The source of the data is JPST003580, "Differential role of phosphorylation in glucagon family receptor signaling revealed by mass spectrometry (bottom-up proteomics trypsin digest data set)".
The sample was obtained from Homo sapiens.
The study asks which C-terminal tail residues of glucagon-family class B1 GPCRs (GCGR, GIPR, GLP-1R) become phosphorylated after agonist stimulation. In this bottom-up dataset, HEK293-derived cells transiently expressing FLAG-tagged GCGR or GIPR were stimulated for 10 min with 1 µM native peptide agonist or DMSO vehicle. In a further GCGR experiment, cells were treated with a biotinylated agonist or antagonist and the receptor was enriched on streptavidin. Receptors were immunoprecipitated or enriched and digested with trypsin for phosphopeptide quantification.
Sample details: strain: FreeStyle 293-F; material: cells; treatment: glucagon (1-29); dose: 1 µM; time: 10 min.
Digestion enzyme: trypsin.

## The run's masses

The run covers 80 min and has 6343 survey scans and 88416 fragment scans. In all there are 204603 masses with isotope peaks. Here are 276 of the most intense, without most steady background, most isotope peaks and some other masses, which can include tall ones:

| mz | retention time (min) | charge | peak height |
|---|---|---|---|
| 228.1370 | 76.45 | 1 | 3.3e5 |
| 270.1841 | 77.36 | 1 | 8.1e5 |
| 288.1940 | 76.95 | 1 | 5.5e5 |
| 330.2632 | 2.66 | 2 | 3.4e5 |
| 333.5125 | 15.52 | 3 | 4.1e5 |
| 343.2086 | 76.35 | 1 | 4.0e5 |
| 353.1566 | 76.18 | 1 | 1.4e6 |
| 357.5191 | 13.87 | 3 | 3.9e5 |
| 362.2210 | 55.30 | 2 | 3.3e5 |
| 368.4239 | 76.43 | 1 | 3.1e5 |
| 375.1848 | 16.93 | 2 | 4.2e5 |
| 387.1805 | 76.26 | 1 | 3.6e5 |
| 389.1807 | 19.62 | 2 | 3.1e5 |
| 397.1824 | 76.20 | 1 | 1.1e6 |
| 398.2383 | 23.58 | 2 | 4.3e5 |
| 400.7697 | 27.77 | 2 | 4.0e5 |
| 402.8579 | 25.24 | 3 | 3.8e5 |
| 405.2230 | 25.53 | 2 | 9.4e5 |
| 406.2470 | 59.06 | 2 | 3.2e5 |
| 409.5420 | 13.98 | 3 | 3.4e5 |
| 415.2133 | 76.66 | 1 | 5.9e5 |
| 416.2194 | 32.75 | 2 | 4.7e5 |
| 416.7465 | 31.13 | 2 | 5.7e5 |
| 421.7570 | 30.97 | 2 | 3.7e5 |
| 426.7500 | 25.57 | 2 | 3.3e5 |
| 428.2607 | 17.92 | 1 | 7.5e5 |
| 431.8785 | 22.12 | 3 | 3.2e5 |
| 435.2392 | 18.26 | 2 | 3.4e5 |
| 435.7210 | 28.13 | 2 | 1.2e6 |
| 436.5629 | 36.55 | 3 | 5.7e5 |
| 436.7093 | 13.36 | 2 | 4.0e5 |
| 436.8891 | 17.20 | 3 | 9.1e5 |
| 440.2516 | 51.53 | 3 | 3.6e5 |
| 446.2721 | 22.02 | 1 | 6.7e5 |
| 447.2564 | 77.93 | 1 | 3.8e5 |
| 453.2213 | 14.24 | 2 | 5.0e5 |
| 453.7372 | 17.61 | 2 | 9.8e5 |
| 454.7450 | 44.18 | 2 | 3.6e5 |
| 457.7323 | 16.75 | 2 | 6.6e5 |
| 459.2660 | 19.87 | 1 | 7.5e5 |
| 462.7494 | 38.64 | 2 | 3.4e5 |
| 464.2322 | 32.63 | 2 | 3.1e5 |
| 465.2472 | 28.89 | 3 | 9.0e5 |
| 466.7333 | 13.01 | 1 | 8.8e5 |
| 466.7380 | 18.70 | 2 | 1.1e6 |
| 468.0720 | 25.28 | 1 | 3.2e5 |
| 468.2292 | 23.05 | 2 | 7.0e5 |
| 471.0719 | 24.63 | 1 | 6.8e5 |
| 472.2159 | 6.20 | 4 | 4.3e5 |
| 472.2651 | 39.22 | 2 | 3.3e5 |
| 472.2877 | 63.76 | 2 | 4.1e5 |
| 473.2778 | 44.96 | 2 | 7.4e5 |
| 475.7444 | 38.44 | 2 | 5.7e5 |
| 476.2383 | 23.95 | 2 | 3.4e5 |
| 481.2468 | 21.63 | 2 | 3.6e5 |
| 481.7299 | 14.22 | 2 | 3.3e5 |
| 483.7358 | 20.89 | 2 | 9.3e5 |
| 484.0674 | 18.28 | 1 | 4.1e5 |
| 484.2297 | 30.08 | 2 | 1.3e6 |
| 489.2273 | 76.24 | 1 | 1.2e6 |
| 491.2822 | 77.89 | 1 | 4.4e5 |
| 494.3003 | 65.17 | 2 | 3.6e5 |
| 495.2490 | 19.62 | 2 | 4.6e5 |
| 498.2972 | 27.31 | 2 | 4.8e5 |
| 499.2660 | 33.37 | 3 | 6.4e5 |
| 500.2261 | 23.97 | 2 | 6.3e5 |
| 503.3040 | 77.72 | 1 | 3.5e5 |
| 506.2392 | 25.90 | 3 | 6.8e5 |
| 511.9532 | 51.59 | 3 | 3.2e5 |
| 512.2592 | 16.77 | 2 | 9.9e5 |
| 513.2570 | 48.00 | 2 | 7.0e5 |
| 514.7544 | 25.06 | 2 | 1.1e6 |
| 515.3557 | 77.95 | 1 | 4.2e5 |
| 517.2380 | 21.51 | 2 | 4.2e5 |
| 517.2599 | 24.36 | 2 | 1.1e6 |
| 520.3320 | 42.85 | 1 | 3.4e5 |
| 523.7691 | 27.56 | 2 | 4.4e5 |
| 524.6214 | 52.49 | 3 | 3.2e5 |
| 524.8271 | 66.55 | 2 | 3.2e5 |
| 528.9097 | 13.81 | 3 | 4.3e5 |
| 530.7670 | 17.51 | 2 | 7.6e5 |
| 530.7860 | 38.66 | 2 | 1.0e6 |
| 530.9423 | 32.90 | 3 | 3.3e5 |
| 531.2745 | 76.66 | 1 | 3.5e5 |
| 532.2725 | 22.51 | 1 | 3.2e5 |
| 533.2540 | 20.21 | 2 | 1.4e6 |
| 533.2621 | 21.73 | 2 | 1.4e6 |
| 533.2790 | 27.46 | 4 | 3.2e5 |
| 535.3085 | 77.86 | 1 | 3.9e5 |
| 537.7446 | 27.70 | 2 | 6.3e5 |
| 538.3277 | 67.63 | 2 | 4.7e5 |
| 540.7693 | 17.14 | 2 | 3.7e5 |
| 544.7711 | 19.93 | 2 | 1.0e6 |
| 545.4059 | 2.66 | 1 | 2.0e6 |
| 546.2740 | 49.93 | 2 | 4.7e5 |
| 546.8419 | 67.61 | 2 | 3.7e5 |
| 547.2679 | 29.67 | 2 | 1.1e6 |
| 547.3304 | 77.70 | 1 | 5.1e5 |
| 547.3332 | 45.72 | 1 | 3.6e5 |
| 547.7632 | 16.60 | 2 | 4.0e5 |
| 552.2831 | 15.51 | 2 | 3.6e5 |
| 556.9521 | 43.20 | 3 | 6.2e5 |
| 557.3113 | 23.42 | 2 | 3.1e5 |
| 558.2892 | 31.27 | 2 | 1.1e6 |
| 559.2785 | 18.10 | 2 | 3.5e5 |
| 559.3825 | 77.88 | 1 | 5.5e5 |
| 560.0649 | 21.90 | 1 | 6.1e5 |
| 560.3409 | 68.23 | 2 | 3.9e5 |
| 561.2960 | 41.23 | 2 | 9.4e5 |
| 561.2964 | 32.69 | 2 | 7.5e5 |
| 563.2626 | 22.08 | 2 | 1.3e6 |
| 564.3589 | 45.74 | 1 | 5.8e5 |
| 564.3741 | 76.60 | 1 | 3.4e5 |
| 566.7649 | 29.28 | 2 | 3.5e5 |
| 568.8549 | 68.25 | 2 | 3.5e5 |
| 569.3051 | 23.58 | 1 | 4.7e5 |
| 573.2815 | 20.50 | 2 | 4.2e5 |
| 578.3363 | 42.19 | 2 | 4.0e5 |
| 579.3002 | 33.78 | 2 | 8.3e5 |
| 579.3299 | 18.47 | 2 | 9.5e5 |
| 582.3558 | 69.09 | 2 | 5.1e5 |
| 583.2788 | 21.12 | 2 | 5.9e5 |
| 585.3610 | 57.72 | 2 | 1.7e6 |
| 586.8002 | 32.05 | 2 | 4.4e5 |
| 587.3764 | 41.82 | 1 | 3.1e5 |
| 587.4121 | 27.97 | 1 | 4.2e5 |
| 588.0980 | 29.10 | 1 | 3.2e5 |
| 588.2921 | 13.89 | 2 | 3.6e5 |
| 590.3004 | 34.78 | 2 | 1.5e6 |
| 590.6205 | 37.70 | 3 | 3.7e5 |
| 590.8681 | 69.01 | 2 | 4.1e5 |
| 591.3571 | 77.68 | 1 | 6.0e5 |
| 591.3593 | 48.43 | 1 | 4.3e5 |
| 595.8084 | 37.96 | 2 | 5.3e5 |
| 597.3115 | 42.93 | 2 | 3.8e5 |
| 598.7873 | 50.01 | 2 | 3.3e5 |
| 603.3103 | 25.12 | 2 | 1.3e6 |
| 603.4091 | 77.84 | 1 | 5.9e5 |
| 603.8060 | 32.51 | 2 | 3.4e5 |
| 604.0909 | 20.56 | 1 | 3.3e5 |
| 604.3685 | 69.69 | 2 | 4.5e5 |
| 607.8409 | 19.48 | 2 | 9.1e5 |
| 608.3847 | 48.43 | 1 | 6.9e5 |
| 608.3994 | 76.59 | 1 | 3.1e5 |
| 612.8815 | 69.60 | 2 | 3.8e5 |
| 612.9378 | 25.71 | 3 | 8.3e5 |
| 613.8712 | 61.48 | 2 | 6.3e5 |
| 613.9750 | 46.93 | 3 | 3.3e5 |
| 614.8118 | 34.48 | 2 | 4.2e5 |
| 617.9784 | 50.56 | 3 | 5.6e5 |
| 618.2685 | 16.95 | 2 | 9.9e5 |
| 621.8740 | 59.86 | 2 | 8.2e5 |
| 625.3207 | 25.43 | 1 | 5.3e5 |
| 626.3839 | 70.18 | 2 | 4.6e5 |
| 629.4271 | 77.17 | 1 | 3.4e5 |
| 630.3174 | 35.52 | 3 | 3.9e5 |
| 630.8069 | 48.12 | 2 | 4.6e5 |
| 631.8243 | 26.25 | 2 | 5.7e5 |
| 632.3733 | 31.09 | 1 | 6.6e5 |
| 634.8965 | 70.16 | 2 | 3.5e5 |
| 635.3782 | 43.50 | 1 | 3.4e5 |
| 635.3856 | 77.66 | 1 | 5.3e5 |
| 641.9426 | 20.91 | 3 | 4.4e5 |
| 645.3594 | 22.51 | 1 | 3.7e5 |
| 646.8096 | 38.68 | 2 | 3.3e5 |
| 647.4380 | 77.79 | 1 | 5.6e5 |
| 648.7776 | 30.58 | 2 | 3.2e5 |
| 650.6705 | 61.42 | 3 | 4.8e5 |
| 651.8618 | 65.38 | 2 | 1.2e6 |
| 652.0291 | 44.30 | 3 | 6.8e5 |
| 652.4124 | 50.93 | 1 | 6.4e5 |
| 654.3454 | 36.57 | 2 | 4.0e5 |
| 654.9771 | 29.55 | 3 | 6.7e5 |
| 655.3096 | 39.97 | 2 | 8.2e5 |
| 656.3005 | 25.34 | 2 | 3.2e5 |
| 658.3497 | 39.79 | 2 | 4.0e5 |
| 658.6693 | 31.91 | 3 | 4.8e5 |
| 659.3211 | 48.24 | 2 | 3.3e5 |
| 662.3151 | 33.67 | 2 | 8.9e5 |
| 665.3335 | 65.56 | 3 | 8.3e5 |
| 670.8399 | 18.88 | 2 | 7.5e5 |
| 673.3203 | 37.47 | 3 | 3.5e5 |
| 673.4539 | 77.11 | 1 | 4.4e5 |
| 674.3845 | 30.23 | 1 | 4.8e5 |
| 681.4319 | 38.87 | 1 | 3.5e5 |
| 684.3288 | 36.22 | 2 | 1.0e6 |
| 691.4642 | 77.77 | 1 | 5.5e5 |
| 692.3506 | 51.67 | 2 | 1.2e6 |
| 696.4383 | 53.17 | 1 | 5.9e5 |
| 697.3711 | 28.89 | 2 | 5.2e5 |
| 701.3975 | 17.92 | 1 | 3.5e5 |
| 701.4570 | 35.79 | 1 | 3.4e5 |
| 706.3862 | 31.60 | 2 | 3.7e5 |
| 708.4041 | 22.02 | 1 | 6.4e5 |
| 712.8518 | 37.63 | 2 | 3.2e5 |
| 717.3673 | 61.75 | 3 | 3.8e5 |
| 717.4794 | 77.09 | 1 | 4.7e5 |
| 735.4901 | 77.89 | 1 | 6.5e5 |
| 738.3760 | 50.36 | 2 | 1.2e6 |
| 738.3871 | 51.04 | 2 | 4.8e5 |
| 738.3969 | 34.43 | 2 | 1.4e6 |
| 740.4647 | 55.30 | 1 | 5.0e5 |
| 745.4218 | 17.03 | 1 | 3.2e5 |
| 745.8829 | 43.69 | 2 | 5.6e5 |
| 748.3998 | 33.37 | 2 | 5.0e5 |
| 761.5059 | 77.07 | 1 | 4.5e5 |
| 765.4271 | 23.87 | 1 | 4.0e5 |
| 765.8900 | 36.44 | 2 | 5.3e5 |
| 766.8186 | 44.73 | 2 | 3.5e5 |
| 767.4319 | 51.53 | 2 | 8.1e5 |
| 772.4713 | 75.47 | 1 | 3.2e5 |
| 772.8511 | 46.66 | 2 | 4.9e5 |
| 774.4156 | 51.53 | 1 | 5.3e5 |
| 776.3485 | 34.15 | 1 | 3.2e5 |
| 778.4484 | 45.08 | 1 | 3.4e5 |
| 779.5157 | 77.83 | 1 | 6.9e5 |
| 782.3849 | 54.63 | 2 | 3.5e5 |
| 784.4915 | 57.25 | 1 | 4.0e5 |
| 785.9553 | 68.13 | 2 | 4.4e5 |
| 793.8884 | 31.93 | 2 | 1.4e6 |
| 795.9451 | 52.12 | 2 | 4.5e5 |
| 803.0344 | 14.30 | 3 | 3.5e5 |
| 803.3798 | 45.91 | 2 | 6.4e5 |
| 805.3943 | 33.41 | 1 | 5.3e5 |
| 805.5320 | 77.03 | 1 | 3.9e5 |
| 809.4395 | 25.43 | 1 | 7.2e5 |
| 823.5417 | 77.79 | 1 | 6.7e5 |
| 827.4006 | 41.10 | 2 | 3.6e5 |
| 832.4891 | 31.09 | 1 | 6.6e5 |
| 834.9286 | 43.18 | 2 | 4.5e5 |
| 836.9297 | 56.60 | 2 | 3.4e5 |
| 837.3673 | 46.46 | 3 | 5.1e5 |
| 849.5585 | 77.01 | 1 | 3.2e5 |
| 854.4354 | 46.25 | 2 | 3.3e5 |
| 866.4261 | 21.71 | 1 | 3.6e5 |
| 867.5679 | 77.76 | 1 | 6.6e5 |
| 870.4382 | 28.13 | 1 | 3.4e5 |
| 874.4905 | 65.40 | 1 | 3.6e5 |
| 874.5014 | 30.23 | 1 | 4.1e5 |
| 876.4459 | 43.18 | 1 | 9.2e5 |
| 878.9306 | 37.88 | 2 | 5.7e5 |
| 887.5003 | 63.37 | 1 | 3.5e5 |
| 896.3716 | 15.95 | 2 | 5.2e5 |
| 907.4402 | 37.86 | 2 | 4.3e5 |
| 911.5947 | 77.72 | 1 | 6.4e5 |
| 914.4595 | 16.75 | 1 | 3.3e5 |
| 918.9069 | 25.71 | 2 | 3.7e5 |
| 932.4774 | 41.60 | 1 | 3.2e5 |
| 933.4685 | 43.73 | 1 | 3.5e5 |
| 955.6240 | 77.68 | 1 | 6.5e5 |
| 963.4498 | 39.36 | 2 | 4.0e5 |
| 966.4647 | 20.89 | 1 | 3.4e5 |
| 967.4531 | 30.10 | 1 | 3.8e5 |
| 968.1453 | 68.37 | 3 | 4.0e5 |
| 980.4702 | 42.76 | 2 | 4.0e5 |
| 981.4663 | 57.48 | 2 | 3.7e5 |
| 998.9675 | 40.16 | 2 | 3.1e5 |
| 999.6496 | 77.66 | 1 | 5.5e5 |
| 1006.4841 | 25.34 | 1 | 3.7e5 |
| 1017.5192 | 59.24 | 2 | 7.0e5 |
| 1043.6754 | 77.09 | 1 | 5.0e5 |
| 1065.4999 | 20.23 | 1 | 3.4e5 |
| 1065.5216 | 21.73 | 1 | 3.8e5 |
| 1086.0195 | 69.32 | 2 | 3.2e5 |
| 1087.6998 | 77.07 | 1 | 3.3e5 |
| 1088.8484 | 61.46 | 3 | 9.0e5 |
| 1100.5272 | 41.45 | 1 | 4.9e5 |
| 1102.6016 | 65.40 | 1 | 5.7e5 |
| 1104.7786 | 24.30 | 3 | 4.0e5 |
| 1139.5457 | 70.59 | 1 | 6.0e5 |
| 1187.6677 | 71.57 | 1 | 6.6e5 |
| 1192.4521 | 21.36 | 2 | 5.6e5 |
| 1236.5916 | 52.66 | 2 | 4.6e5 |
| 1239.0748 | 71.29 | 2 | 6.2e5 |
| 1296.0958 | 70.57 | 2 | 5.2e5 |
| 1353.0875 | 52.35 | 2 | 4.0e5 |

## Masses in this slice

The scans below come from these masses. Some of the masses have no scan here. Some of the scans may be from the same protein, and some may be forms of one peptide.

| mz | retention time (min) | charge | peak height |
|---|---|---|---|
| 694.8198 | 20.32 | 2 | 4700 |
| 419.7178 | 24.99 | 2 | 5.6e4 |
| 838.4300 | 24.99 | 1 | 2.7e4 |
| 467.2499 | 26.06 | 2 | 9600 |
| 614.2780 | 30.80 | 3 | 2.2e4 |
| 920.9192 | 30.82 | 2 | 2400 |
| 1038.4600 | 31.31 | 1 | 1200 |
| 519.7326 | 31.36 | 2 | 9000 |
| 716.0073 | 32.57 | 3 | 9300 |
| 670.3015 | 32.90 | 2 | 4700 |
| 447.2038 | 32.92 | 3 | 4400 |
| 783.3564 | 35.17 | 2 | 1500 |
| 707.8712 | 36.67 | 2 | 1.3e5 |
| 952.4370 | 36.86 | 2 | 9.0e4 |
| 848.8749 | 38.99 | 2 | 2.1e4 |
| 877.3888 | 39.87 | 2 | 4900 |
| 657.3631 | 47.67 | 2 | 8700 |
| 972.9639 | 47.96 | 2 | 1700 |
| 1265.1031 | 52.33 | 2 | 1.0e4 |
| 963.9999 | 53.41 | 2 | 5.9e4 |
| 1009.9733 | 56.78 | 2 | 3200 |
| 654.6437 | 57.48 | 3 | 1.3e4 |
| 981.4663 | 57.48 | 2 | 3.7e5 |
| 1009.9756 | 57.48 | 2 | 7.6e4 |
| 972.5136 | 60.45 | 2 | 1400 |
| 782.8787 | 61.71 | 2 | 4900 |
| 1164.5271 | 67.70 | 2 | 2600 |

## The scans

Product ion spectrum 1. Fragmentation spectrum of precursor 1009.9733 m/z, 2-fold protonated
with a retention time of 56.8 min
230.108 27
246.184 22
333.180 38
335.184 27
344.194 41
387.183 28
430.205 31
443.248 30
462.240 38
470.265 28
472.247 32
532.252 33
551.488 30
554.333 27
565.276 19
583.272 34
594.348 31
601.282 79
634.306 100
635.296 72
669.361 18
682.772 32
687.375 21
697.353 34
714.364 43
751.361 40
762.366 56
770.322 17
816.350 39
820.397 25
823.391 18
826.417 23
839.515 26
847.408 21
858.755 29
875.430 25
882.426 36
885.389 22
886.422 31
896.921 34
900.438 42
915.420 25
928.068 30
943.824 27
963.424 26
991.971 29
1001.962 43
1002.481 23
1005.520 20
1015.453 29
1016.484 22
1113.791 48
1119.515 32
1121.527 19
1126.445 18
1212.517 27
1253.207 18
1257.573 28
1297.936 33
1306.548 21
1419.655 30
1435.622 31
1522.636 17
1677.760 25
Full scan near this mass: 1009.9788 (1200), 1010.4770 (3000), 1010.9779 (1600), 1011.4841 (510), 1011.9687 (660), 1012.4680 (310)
Best match: TQLEELE(cam)DELQATEDAK
How sure: fairly confident
Protein: Myosin-9 (MYH9, P35579) (or a close relative)
Identified fragments:
- 333.180: y3
- 472.247: b4
- 583.272: b5-18
- 601.282: b5
- 634.306: y6
- 697.353: b6-17
- 714.364: b6
- 762.366: y7
- 875.430: y8
- 882.426: b7-18
- 886.422: y15-18^2
- 900.438: b7
- 1015.453: b8
- 1119.515: y10
- 1257.573: b10

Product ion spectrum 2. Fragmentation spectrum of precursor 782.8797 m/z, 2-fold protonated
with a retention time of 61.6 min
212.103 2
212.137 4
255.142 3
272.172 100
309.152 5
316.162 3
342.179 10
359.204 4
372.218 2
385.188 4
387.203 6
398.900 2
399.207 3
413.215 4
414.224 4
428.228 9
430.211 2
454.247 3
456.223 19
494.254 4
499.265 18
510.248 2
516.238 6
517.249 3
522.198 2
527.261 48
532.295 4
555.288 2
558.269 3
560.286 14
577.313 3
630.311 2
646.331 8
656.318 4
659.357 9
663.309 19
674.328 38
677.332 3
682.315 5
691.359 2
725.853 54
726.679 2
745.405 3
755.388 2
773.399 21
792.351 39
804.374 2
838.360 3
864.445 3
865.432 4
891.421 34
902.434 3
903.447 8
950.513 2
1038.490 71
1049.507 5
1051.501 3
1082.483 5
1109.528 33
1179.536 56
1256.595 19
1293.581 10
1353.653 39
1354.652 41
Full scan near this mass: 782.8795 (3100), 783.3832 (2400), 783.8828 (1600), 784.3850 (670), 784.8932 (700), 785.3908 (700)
Best match: GGPPFAFVEFEDPR
How sure: confident
Protein: Serine/arginine-rich splicing factor 1 (SRSF1, Q07955)
Identified fragments:
- 212.103: b3
- 255.142: y2-17
- 272.172: y2
- 309.152: b4
- 342.179: PPF internal
- 428.228: a5
- 456.223: b5
- 499.265: a6
- 516.238: y4
- 527.261: b6
- 560.286: PPFAF internal
- 646.331: a7
- 656.318: b7-18
- 659.357: PPFAFV internal
- 663.309: y5
- 674.328: b7
- 677.332: y11^2
- 725.853: y12^2
- 745.405: a8
- 755.388: b8-18
- 773.399: b8
- 792.351: y6
- 891.421: y7
- 902.434: b9
- 1038.490: y8
- 1049.507: b10
- 1109.528: y9
- 1256.595: y10
- 1293.581: b12
- 1353.653: y11
- 1354.652: y11+i

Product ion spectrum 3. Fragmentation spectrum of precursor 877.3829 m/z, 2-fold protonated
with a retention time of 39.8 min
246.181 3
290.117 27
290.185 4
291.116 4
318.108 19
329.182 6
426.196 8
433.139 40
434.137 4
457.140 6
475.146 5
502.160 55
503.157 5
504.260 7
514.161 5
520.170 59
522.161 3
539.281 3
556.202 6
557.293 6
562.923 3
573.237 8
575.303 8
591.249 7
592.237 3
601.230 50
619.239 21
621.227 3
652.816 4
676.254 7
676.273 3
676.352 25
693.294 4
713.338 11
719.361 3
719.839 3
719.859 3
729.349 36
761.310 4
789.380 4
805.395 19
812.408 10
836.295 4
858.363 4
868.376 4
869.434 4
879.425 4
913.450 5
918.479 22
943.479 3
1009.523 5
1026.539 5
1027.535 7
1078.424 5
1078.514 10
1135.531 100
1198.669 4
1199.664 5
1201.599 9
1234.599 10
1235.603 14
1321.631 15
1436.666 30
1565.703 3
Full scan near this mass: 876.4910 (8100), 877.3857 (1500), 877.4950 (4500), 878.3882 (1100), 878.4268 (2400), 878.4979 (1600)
Best match: (cam)-MEDSVGC(cam)LETAEEVK
How sure: fairly confident
Protein: Myosin-9 (MYH9, P35579)
Identified fragments:
- 246.181: y2
- 290.117: a2
- 318.108: b2
- 433.139: b3
- 502.160: b4-18
- 520.170: b4
- 557.293: y5-18
- 575.303: y5
- 591.249: a5
- 601.230: b5-18
- 619.239: b5
- 676.352: y6
- 805.395: y7
- 836.295: b7
- 868.376: prec-18^2
- 918.479: y8
- 1078.424: b9
- 1078.514: y9
- 1135.531: y10
- 1234.599: y11
- 1235.603: y11+i
- 1321.631: y12
- 1436.666: y13
- 1565.703: y14

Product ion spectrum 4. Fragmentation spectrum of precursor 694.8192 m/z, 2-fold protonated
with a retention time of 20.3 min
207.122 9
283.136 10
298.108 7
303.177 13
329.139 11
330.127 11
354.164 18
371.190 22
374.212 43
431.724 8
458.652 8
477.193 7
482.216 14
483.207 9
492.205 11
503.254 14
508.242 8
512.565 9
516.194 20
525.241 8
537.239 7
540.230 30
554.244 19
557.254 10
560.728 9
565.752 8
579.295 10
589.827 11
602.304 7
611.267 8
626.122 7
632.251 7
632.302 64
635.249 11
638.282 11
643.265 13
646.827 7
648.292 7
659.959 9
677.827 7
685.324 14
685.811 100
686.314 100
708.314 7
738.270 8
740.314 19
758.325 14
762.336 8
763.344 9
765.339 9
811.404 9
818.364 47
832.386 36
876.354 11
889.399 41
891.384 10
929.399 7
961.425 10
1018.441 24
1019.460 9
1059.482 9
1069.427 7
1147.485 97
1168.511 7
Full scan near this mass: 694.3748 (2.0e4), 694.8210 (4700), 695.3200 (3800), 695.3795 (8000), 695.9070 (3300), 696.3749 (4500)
Best match: QLEEAE(cam)EEAQR
How sure: leaning
Protein: Myosin-9 (MYH9, P35579), if the peptide is right
Identified fragments:
- 303.177: y2
- 330.127: EEA internal
- 354.164: b3-17
- 371.190: b3
- 374.212: y3
- 482.216: b4-18
- 483.207: b4-17
- 503.254: y4
- 516.194: EEAE(cam) internal
- 554.244: b5-17
- 632.302: y5
- 685.811: prec-18^2
- 686.314: prec-17^2
- 740.314: b6-17
- 818.364: y6
- 889.399: y7
- 1018.441: y8
- 1069.427: b9-17
- 1147.485: y9

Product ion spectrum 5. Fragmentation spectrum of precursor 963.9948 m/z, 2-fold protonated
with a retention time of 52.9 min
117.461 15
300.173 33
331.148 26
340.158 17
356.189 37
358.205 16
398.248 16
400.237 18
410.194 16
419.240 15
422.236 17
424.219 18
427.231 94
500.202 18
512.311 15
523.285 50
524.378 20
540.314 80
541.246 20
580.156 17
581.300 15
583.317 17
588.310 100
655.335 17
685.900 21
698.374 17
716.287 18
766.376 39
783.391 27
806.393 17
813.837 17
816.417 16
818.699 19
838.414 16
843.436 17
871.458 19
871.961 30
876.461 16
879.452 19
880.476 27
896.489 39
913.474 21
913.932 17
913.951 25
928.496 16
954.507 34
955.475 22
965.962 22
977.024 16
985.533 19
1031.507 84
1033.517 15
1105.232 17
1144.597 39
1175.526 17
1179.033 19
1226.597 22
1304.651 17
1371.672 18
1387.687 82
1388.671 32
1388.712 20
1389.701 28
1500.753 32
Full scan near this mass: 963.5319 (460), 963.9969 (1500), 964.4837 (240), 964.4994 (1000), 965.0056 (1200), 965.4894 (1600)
Best match: ANLQIDQINTDLNLE(cam)R
How sure: leaning
Protein: Myosin-9 (MYH9, P35579), if the peptide is right
Identified fragments:
- 427.231: b4
- 523.285: b5-17
- 540.314: b5
- 588.310: y4
- 655.335: b6
- 766.376: b7-17
- 783.391: b7
- 806.393: y13-17^2
- 816.417: y6
- 871.458: y14^2
- 871.961: y14^2+i
- 879.452: b8-17
- 896.489: b8
- 928.496: y15^2
- 955.475: prec-17^2
- 1031.507: y8
- 1144.597: y9
- 1226.597: b11
- 1387.687: y11
- 1500.753: y12

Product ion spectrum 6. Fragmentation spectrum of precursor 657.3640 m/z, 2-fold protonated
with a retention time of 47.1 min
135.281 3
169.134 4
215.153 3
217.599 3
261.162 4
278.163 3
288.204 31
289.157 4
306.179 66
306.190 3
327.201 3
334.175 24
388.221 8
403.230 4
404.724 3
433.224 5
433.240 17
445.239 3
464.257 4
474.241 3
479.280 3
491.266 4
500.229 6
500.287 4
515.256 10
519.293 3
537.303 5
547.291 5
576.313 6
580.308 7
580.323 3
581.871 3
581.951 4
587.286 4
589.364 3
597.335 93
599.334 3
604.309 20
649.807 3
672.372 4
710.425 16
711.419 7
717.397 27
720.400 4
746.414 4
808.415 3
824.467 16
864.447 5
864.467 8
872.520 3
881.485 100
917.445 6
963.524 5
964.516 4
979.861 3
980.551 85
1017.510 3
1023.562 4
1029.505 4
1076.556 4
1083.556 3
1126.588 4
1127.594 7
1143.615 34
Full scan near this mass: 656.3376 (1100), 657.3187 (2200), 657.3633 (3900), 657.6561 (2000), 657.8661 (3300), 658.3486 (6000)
Best match: (cam)-IYVGNLPPDIR
How sure: fairly confident
Protein: Serine/arginine-rich splicing factor 1 (SRSF1, Q07955)
Identified fragments:
- 288.204: y2
- 306.179: a2
- 334.175: b2
- 403.230: y3
- 433.240: b3
- 500.287: y4
- 576.313: a5
- 580.308: y5-17
- 587.286: b5-17
- 597.335: y5
- 604.309: b5
- 710.425: y6
- 717.397: b6
- 824.467: y7
- 864.467: y8-17
- 881.485: y8
- 963.524: y9-17
- 980.551: y9
- 1126.588: y10-17
- 1143.615: y10

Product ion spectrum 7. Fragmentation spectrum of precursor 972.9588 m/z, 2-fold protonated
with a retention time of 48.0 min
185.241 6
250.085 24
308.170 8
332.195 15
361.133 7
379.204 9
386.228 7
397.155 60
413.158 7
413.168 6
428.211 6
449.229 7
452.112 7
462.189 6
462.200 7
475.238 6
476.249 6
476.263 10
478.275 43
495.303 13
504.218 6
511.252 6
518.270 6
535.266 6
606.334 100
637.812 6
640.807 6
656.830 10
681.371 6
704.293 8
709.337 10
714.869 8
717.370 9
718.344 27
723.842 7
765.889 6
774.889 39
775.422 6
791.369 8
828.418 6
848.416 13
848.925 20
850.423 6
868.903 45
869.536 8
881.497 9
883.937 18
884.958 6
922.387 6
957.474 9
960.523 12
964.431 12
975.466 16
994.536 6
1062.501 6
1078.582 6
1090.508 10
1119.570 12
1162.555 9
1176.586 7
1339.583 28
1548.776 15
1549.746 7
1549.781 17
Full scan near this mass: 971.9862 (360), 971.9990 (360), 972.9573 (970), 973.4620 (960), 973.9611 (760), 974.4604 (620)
Best match: VHAAVQPGSLDSESGIFAC(cam)
How sure: confident
Protein: Pleiotropic regulator 1 (PLRG1, O43660)
Identified fragments:
- 250.085: y2
- 308.170: b3
- 332.195: IFA internal
- 361.133: SESG internal
- 379.204: b4
- 397.155: y3
- 478.275: b5
- 606.334: b6
- 637.812: b13-17^2
- 709.337: b15-18^2
- 718.344: b15^2
- 765.889: b16-18^2
- 774.889: b16^2
- 848.416: b17^2
- 848.925: b17^2+i
- 883.937: b18^2
- 960.523: b10
- 964.431: prec-17^2
- 1339.583: y13
- 1548.776: b16
- 1549.781: b16+i

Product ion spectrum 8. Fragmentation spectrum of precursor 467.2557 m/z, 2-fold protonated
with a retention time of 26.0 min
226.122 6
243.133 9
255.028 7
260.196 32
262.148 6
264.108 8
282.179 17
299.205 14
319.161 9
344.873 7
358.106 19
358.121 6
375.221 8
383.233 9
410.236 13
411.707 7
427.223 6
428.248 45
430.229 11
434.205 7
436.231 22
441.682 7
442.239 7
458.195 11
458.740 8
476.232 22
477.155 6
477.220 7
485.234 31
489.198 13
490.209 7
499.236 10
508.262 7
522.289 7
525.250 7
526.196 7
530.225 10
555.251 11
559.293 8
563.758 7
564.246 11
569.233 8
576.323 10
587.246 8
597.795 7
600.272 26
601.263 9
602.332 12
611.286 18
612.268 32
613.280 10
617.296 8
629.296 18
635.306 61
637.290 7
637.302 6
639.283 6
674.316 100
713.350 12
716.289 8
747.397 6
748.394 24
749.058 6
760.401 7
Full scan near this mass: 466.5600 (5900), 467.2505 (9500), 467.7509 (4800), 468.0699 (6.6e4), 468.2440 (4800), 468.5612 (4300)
Best match: (cam)-KLEMDLK
How sure: leaning
Lower-ranked matches: K(cam)LEMDLK - doubtful
Protein: Myosin-9 (MYH9, P35579)
Identified fragments for the first candidate:
- 260.196: y2
- 282.179: b2-17
- 299.205: b2
- 375.221: y3
- 410.236: b3-18
- 428.248: b3
- 458.740: prec-17^2
- 489.198: LEMD internal
- 559.293: b4
- 617.296: y5-18
- 635.306: y5
- 674.316: b5
- 748.394: y6

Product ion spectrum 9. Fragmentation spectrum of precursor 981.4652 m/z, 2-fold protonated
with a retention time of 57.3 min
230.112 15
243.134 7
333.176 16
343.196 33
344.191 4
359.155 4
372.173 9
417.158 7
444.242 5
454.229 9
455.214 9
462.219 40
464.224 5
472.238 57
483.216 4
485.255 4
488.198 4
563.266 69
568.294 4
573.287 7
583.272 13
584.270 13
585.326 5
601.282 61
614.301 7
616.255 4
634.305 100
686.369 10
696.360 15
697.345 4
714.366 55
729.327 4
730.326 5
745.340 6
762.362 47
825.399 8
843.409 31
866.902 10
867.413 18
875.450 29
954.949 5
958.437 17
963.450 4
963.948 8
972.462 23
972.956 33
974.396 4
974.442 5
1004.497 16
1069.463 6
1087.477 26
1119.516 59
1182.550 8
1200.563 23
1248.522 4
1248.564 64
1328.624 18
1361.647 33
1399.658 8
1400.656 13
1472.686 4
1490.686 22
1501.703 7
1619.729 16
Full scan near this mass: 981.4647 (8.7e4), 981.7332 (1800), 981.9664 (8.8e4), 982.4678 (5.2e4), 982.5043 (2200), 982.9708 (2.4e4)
Against scan 1, this peptide measures about 57.02 Da lighter. Recurring here: scan 1's b4, b5, b6, y3, y6, y7, y8 and y10. Moved by the same mass: scan 1's b7 to 843.409, b8 to 958.437, b10 to 1200.563.
Best match: TQLEELEDELQATEDAK
How sure: confident
Protein: Myosin-9 (MYH9, P35579) (or a close relative)
Identified fragments:
- 230.112: b2
- 243.134: LE internal
- 333.176: y3
- 343.196: b3
- 417.158: ATED internal
- 444.242: a4
- 454.229: b4-18
- 455.214: b4-17
- 462.219: y4
- 472.238: b4
- 563.266: y5
- 573.287: a5
- 583.272: b5-18
- 601.282: b5
- 634.305: y6
- 686.369: a6
- 696.360: b6-18
- 697.345: b6-17
- 714.366: b6
- 745.340: y7-17
- 762.362: y7
- 825.399: b7-18
- 843.409: b7
- 866.902: y15^2
- 875.450: y8
- 958.437: b8
- 972.462: prec-18^2
- 972.956: prec-17^2
- 1004.497: y9
- 1069.463: b9-18
- 1087.477: b9
- 1119.516: y10
- 1182.550: b10-18
- 1200.563: b10
- 1248.564: y11
- 1328.624: b11
- 1361.647: y12
- 1399.658: b12
- 1400.656: b12+i
- 1472.686: y13-18
- 1490.686: y13
- 1619.729: y14

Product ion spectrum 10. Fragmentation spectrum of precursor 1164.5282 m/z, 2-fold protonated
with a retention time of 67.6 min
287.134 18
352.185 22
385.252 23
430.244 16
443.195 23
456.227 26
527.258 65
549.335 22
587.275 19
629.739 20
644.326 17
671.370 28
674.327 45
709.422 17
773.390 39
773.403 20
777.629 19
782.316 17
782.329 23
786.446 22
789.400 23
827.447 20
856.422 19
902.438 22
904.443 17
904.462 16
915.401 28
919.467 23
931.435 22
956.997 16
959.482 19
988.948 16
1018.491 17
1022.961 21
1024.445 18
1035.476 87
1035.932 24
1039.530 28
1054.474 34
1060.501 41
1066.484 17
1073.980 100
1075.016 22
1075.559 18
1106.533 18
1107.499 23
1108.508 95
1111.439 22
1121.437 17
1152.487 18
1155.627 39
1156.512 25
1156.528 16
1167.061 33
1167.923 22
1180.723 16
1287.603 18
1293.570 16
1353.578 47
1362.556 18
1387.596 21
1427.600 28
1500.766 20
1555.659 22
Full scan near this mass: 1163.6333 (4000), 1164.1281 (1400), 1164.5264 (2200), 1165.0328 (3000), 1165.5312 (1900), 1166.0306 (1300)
Against scan 2, the neutral mass is about 763.30 Da heavier. Shared peaks include scan 2's b5, b6, b7, b8, b9 and b12. Shifted by that mass, divided by the ion's charge: scan 2's y2 to 1035.476 (y9 here), y6 to 1555.659 (y13 here), y12^2 to 1107.499 (y19^2 here).
Best match: GGPPFAFVEFEDPRDAEDAVY
How sure: confident
Protein: Serine/arginine-rich splicing factor 1 (SRSF1, Q07955)
Identified fragments:
- 352.185: y3
- 456.227: b5
- 527.258: b6
- 674.327: b7
- 773.403: b8
- 782.316: y7
- 902.438: b9
- 931.435: b17^2
- 988.948: b18^2
- 1024.445: b19^2
- 1035.476: y9
- 1073.980: b20^2
- 1107.499: y19^2
- 1293.570: b12
- 1555.659: y13

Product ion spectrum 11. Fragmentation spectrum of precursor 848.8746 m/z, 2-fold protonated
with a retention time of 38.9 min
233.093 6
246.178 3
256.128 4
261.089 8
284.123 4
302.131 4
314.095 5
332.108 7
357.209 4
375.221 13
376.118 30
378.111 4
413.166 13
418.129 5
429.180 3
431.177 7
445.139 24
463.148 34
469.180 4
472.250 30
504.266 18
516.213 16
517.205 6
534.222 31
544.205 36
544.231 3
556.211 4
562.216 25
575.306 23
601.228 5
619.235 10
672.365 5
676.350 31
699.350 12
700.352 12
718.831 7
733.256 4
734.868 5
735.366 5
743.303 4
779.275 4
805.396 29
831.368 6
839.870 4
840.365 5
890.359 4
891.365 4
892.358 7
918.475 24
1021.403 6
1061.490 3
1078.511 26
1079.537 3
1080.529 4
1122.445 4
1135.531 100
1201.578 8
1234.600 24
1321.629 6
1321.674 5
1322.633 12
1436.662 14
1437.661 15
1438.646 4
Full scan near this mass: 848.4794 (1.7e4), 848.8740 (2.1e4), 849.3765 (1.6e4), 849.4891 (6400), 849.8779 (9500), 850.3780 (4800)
Against scan 3, the neutral mass is about 57.02 Da lighter. Recurring here: that scan's y6, y7, y8, y9, y10, y11, y12 and y13. Moved by the same mass: scan 3's b2 to 261.089, b3 to 376.118, b4 to 463.148, b5 to 562.216, b7 to 779.275.
Best match: MEDSVGC(cam)LETAEEVK
How sure: confident
Protein: Myosin-9 (MYH9, P35579)
Identified fragments:
- 233.093: a2
- 246.178: y2
- 261.089: b2
- 332.108: EDS internal
- 357.209: y3-18
- 375.221: y3
- 376.118: b3
- 431.177: EDSV internal
- 445.139: b4-18
- 463.148: b4
- 504.266: y4
- 534.222: a5
- 544.205: b5-18
- 562.216: b5
- 575.306: y5
- 601.228: b6-18
- 619.235: b6
- 676.350: y6
- 718.831: y13^2
- 779.275: b7
- 805.396: y7
- 839.870: prec-18^2
- 840.365: prec-17^2
- 892.358: b8
- 918.475: y8
- 1021.403: b9
- 1061.490: y9-17
- 1078.511: y9
- 1122.445: b10
- 1135.531: y10
- 1234.600: y11
- 1321.629: y12
- 1436.662: y13
- 1437.661: y13+i

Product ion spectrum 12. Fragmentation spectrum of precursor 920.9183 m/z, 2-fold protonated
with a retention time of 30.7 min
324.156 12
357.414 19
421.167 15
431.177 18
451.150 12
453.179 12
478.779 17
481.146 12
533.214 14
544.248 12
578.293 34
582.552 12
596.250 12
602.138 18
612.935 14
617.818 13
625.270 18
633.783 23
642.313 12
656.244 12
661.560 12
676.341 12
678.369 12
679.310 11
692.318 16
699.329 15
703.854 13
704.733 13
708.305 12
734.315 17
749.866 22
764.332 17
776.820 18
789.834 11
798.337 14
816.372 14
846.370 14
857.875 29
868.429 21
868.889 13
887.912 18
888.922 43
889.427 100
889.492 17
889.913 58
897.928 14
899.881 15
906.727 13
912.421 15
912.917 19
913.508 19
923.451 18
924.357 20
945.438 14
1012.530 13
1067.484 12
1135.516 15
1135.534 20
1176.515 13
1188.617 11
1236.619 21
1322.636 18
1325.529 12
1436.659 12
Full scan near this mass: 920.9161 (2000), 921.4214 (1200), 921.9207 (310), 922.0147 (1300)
Compared with scan 3, the neutral mass is about 87.07 Da heavier. The peaks in common include that scan's y6, y10 and y13.
Best match: KM(ox)EDSVGC(cam)LETAEEVK
How sure: fairly confident
Protein: Myosin-9 (MYH9, P35579)
Identified fragments:
- 453.179: b8-18^2
- 633.783: b11^2
- 642.313: b6-64
- 676.341: y6
- 699.329: b7-64
- 789.834: b14-17^2
- 798.337: b14^2
- 888.922: prec-64^2
- 912.421: prec-17^2
- 912.917: prec-17^2+i
- 1135.534: y10
- 1436.659: y13

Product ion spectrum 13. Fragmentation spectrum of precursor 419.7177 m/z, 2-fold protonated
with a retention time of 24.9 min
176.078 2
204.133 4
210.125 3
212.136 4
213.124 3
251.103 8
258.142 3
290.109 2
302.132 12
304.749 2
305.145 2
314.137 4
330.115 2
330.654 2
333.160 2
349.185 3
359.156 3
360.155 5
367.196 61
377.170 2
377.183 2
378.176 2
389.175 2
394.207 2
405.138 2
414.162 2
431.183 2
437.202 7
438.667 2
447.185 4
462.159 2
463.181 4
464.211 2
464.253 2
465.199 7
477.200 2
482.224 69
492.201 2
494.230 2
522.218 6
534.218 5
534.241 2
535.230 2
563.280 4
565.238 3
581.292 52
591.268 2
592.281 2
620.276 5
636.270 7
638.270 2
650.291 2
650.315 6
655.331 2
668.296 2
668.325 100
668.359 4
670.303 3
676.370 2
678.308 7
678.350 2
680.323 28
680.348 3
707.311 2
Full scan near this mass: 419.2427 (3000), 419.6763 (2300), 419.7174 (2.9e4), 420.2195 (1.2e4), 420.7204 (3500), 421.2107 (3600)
Best match: VASVYDGK
How sure: fairly confident
Protein: Serum paraoxonase/arylesterase 2 (PON2, Q15165)
Identified fragments:
- 204.133: y2
- 258.142: b3
- 302.132: y3-17
- 464.211: y4-18
- 465.199: y4-17
- 482.224: y4
- 563.280: y5-18
- 581.292: y5
- 650.315: y6-18
- 668.325: y6

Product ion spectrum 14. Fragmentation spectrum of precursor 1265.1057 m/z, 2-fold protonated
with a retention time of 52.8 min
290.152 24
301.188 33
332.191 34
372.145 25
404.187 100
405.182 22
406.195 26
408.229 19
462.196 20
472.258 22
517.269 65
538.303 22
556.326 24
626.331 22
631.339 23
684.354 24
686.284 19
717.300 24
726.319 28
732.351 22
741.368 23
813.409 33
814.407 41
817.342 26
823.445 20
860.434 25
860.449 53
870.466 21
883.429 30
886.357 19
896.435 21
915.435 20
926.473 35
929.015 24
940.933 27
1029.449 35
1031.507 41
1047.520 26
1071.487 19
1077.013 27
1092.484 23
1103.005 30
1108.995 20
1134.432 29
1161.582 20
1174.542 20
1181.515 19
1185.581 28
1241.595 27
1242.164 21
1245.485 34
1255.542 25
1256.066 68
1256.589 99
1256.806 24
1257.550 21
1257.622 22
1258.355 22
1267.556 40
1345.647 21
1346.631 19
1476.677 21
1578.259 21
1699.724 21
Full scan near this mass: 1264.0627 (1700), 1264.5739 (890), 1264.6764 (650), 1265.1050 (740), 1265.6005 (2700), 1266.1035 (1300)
Best match: IAQLEEELEEE(cam)QGNTELINDR
How sure: doubtful
Protein: Myosin-9 (MYH9, P35579), if the peptide is right
Identified fragments:
- 404.187: y3
- 517.269: y4
- 684.354: b6
- 813.409: b7
- 860.449: y7
- 926.473: b8
- 1031.507: y9
- 1108.995: y18^2
- 1256.589: prec-17^2
- 1345.647: y11

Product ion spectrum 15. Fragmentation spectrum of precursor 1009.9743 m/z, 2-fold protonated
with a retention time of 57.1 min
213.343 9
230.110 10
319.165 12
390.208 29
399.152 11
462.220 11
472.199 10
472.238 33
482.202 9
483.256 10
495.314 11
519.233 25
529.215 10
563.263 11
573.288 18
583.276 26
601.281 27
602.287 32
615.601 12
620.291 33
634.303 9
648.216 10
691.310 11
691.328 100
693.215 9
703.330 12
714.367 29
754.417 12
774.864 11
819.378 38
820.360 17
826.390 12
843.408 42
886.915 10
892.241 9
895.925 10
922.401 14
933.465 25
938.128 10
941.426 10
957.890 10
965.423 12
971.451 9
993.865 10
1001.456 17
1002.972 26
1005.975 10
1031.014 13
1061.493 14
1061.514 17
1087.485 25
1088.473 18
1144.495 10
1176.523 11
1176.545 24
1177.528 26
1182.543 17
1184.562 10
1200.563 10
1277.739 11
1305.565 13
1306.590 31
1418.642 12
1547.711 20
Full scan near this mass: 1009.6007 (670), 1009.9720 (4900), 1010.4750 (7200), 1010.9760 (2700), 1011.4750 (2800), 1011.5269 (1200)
Best match: TQLEELEDELQATE(cam)DAK
How sure: doubtful
Lower-ranked matches: TQLEELEDELQATED(cam)AK - doubtful
Protein: Myosin-9 (MYH9, P35579) (or a close relative), if the peptide is right
Identified fragments for the first candidate:
- 230.110: b2
- 472.238: b4
- 519.233: y4
- 573.288: a5
- 583.276: b5-18
- 601.281: b5
- 602.287: y5-18
- 620.291: y5
- 691.328: y6
- 714.367: b6
- 819.378: y7
- 826.390: b7-17
- 843.408: b7
- 886.915: y15-17^2
- 941.426: b8-17
- 1001.456: prec-17^2
- 1061.514: y9
- 1087.485: b9
- 1176.545: y10
- 1182.543: b10-18
- 1200.563: b10
- 1305.565: y11
- 1418.642: y12
- 1547.711: y13

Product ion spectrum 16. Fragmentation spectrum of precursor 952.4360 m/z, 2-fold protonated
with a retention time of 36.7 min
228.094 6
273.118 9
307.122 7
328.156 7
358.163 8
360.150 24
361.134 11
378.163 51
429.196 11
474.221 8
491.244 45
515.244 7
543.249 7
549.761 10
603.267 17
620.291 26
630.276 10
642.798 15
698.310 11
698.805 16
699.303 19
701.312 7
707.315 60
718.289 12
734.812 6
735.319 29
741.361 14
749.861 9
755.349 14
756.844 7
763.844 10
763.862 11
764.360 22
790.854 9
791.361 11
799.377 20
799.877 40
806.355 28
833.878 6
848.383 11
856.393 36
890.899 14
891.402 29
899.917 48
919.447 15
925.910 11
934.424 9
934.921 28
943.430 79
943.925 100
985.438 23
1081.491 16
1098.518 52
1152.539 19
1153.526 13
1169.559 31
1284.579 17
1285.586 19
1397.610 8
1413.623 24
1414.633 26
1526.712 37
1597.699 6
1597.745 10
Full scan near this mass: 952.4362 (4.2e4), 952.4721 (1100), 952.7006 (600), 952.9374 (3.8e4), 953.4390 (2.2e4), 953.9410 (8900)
Best match: QAQQERDELADEIANSS
How sure: confident
Protein: Myosin-9 (MYH9, P35579)
Identified fragments:
- 273.118: ANS internal
- 307.122: y3
- 328.156: b3
- 358.163: DEL internal
- 360.150: y4-18
- 361.134: y4-17
- 378.163: y4
- 429.196: DELA internal
- 474.221: y5-17
- 491.244: y5
- 549.761: b9^2
- 603.267: y6-17
- 620.291: y6
- 642.798: b11^2
- 698.310: b12-18^2
- 698.805: b12-17^2
- 699.303: b12-17^2+i
- 707.315: b12^2
- 718.289: y7-17
- 735.319: y7
- 741.361: b6
- 755.349: b13-17^2
- 763.862: b13^2
- 790.854: b14-17^2
- 791.361: b14-17^2+i
- 799.377: b14^2
- 806.355: y8
- 856.393: b7
- 890.899: b16-18^2
- 891.402: b16-17^2
- 899.917: b16^2
- 919.447: y9
- 943.430: prec-18^2
- 943.925: prec-17^2
- 985.438: b8
- 1081.491: b9-17
- 1098.518: b9
- 1152.539: b10-17
- 1169.559: b10
- 1284.579: b11
- 1285.586: b11+i
- 1413.623: b12
- 1414.633: b12+i
- 1526.712: b13
- 1597.745: b14

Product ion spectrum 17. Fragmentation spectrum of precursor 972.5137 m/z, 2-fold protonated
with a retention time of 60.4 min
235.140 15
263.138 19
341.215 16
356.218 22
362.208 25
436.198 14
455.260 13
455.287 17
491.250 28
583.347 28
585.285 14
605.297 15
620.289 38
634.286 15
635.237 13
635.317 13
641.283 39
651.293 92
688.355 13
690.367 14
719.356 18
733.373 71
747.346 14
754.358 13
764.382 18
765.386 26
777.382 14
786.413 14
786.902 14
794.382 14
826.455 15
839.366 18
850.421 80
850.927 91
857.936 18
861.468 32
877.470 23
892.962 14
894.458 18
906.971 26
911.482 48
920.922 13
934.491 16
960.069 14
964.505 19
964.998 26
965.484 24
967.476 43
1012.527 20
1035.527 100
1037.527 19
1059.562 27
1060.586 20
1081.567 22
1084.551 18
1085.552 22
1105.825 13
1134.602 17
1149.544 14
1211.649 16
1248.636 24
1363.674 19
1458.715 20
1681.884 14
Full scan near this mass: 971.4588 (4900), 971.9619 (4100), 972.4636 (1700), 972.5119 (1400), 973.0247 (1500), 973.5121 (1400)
Best match: VYVEELKPTPEGDLEIL
How sure: confident
Protein: Beta-lactoglobulin (LGB, P02754, Bos taurus), a common contaminant
Identified fragments:
- 235.140: a2
- 263.138: b2
- 356.218: y3-18
- 362.208: b3
- 491.250: b4
- 620.289: b5
- 733.373: b6
- 777.382: b14-17^2
- 850.421: b15^2
- 850.927: b15^2+i
- 861.468: b7
- 906.971: b16^2
- 1059.562: b9
- 1211.649: y11
- 1681.884: y15

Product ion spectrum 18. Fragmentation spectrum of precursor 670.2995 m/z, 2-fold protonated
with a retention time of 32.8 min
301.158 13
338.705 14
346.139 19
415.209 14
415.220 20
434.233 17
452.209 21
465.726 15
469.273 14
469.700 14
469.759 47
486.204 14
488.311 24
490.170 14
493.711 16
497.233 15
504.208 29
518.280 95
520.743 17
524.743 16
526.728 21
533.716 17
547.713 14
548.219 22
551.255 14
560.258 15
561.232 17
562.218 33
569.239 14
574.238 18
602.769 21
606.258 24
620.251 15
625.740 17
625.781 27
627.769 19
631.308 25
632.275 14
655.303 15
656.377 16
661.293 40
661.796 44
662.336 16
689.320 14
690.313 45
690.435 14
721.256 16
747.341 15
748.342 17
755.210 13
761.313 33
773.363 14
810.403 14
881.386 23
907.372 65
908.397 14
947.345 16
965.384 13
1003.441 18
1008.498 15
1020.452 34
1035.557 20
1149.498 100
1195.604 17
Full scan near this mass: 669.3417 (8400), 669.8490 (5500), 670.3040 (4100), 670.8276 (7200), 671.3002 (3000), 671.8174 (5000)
Best match: KMEDSVGC(cam)LETA
How sure: confident
Protein: Myosin-9 (MYH9, P35579)
Identified fragments:
- 415.220: y4-18
- 486.204: b4-18
- 504.208: b4
- 625.781: b11^2
- 632.275: y6-18
- 661.293: prec-18^2
- 661.796: prec-17^2
- 690.313: b6
- 747.341: b7
- 907.372: b8
- 1003.441: b9-17
- 1020.452: b9
- 1149.498: b10

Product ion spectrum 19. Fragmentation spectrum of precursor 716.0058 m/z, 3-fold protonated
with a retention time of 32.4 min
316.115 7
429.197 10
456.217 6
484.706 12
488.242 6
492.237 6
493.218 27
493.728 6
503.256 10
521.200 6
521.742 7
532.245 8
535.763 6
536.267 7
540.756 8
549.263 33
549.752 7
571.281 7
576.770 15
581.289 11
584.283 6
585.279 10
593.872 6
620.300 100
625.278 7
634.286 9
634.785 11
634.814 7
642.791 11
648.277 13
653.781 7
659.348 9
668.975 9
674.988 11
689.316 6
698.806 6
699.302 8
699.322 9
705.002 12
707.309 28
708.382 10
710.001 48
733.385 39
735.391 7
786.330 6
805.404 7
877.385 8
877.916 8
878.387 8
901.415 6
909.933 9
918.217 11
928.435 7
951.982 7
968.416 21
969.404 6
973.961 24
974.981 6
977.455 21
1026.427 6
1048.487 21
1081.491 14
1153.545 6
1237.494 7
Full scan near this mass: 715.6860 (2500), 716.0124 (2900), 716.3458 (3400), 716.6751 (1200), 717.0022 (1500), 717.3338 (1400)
Best match: unassigned

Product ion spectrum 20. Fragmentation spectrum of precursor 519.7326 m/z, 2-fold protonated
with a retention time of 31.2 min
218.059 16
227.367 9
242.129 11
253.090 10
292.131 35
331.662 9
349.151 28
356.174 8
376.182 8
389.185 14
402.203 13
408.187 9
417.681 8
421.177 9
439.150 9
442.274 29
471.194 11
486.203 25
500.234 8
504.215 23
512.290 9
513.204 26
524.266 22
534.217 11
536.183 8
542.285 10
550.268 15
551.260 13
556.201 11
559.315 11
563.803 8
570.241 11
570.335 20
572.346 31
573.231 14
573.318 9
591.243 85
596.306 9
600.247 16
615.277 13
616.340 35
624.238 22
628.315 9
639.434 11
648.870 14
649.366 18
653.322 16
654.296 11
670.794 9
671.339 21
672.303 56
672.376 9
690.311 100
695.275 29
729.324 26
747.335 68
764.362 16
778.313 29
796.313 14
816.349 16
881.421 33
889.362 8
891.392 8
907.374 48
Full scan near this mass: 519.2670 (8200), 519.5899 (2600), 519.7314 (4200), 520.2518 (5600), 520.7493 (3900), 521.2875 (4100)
Relative to scan 18, the neutral mass is about 301.13 Da lighter. Shared peaks include scan 18's b4, b6, b7 and b8.
Best match: KMEDSVGC(cam)L
How sure: confident
Protein: Myosin-9 (MYH9, P35579)
Identified fragments:
- 218.059: GC(cam) internal
- 242.129: b2-18
- 292.131: y2
- 349.151: y3
- 389.185: b3
- 486.203: b4-18
- 504.215: b4
- 573.231: b5-18
- 591.243: b5
- 672.303: b6-18
- 690.311: b6
- 729.324: b7-18
- 747.335: b7
- 889.362: b8-18
- 907.374: b8

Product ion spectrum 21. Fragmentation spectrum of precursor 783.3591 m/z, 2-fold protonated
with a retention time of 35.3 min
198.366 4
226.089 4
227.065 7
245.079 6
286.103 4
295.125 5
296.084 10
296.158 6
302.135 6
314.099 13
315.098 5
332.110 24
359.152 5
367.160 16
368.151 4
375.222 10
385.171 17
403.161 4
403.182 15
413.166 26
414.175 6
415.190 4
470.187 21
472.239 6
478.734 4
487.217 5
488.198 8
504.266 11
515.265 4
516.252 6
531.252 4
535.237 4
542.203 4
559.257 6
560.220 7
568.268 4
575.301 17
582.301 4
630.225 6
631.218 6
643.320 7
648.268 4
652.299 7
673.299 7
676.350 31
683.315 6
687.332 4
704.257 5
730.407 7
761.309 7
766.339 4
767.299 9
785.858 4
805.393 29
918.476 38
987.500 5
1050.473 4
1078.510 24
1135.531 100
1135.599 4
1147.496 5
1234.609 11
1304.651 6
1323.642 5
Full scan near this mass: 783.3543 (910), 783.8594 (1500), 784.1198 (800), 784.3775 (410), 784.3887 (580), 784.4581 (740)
Compared with scan 11, the neutral mass is about 131.03 Da lighter. Recurring here: scan 11's y4, y5, y6, y7, y8, y9, y10 and y11. Shifted by that mass: that scan's b4 to 332.110 (b3 here), b6 to 488.198 (b5 here), b8 to 761.309 (b7 here).
Best match: EDSVGC(cam)LETAEEVK
How sure: confident
Protein: Myosin-9 (MYH9, P35579)
Identified fragments:
- 227.065: b2-18
- 245.079: b2
- 302.135: DSV internal
- 314.099: b3-18
- 332.110: b3
- 375.222: y3
- 403.161: C(cam)LE internal
- 413.166: b4-18
- 470.187: b5-18
- 488.198: b5
- 504.266: y4
- 559.257: y10-18^2
- 568.268: y10^2
- 575.301: y5
- 630.225: b6-18
- 676.350: y6
- 761.309: b7
- 805.393: y7
- 918.476: y8
- 1078.510: y9
- 1135.531: y10
- 1234.609: y11

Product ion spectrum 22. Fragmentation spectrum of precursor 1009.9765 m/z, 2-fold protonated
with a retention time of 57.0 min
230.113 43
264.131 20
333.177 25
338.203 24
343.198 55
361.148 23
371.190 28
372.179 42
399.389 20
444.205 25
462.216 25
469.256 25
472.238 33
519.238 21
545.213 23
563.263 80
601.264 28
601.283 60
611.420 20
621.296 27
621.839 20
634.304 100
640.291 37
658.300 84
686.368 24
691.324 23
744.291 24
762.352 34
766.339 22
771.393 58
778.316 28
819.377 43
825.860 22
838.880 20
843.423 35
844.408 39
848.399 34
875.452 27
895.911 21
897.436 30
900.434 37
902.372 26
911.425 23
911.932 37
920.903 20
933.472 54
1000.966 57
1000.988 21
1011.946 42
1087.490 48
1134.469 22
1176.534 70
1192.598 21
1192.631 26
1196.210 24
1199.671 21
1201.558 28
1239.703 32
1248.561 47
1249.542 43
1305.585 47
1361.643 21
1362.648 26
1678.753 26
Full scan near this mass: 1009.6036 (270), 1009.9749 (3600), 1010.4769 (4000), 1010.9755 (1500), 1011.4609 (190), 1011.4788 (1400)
The same precursor as scan 1 and at about the same time. A modification may sit on another residue here, which would move the fragments between the two sites. Shared peaks include scan 1's b4, b7, y3, y6 and y7.
Best match: TQLEE(cam)LEDELQATEDAK
How sure: tentative
Lower-ranked matches: TQLEELEDE(cam)LQATEDAK - doubtful; TQLEELED(cam)ELQATEDAK - doubtful
Protein: Myosin-9 (MYH9, P35579) (or a close relative), if the peptide is right
Identified fragments for the first candidate:
- 230.113: b2
- 333.177: y3
- 343.198: b3
- 371.190: QLE internal
- 444.205: y4-18
- 462.216: y4
- 472.238: b4
- 563.263: y5
- 634.304: y6
- 640.291: b5-18
- 658.300: b5
- 762.352: y7
- 771.393: b6
- 838.880: y14^2
- 875.452: y8
- 900.434: b7
- 1000.966: prec-18^2
- 1248.561: y11
- 1361.643: y12
- 1362.648: y12+i

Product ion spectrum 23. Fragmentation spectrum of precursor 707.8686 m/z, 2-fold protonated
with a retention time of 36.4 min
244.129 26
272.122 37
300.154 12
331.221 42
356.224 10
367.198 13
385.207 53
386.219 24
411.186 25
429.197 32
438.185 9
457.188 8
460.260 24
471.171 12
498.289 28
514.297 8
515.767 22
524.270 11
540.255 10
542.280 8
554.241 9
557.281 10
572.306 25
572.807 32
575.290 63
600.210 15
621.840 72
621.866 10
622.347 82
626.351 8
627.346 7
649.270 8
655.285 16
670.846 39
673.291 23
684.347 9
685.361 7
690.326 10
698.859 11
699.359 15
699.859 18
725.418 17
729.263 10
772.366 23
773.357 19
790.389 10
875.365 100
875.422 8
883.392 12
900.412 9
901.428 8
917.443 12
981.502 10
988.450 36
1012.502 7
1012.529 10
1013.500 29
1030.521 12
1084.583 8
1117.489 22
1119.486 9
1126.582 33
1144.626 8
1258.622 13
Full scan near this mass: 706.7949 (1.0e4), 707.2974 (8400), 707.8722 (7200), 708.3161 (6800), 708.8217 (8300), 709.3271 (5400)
Best match: (cam)-DVLLQVDDERR
How sure: fairly confident
Lower-ranked matches: D(cam)VLLQVDDERR - doubtful
Protein: Myosin-9 (MYH9, P35579)
Identified fragments for the first candidate:
- 244.129: a2
- 272.122: b2
- 331.221: y2
- 367.198: b3-18
- 385.207: b3
- 460.260: y3
- 498.289: b4
- 515.767: y8^2
- 557.281: y4-18
- 572.306: y9^2
- 572.807: y9^2+i
- 575.290: y4
- 621.840: y10^2
- 622.347: y10^2+i
- 626.351: b5
- 673.291: y5-17
- 690.326: y5
- 698.859: prec-18^2
- 699.359: prec-17^2
- 699.859: prec-17^2+i
- 725.418: b6
- 772.366: y6-17
- 900.412: y7-17
- 917.443: y7
- 1012.529: y8-18
- 1013.500: y8-17
- 1030.521: y8
- 1126.582: y9-17

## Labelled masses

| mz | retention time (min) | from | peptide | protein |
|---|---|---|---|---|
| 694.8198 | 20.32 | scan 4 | QLEEAE(cam)EEAQR (uncertain) | MYH9, if the peptide is right |
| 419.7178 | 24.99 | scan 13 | VASVYDGK | PON2 |
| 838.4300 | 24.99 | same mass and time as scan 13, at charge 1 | VASVYDGK | PON2 |
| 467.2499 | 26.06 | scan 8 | (cam)-KLEMDLK (site uncertain) | MYH9 |
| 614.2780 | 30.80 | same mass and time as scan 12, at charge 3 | KM(ox)EDSVGC(cam)LETAEEVK | MYH9 |
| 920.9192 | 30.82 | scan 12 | KM(ox)EDSVGC(cam)LETAEEVK | MYH9 |
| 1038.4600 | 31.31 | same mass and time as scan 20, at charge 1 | KMEDSVGC(cam)L | MYH9 |
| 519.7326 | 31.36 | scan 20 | KMEDSVGC(cam)L | MYH9 |
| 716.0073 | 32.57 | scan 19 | unknown | - |
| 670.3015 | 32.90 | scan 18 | KMEDSVGC(cam)LETA | MYH9 |
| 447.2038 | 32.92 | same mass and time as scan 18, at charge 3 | KMEDSVGC(cam)LETA | MYH9 |
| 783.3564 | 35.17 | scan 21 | EDSVGC(cam)LETAEEVK | MYH9 |
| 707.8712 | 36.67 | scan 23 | (cam)-DVLLQVDDERR (site uncertain) | MYH9 |
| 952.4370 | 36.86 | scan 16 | QAQQERDELADEIANSS | MYH9 |
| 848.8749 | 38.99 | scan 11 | MEDSVGC(cam)LETAEEVK | MYH9 |
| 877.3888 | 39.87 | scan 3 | (cam)-MEDSVGC(cam)LETAEEVK | MYH9 |
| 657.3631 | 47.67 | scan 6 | (cam)-IYVGNLPPDIR | SRSF1 |
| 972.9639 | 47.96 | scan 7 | VHAAVQPGSLDSESGIFAC(cam) | PLRG1 |
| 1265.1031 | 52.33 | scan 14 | IAQLEEELEEE(cam)QGNTELINDR (only a guess) | MYH9, if the peptide is right |
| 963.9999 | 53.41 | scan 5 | ANLQIDQINTDLNLE(cam)R (uncertain) | MYH9, if the peptide is right |
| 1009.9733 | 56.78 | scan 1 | TQLEELE(cam)DELQATEDAK | MYH9 (or a close relative) |
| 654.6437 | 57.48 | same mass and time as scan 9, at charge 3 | TQLEELEDELQATEDAK | MYH9 (or a close relative) |
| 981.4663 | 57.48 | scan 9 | TQLEELEDELQATEDAK | MYH9 (or a close relative) |
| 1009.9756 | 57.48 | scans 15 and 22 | TQLEE(cam)LEDELQATEDAK (uncertain) | MYH9 (or a close relative), if the peptide is right |
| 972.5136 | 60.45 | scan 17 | VYVEELKPTPEGDLEIL | LGB of Bos taurus, a contaminant |
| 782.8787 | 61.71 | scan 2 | GGPPFAFVEFEDPR | SRSF1 |
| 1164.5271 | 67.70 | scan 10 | GGPPFAFVEFEDPRDAEDAVY | SRSF1 |

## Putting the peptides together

- Scans 1, 3, 8, 9, 11, 12, 16, 18, 20, 21 and 23: 9 peptides of Myosin-9 (MYH9, P35579). These scans cover residues 1372-1387, 1539-1555, 1614-1620, 1698-1714 and 1846-1856 of its 1960 residues. 1 of the peptides could also come from a close relative. Scans 4, 5, 14, 15 and 22 may belong here too.
- Scans 2, 6 and 10: 3 peptides of Serine/arginine-rich splicing factor 1 (SRSF1, Q07955). These scans cover residues 18-28 and 52-72 of its 248 residues.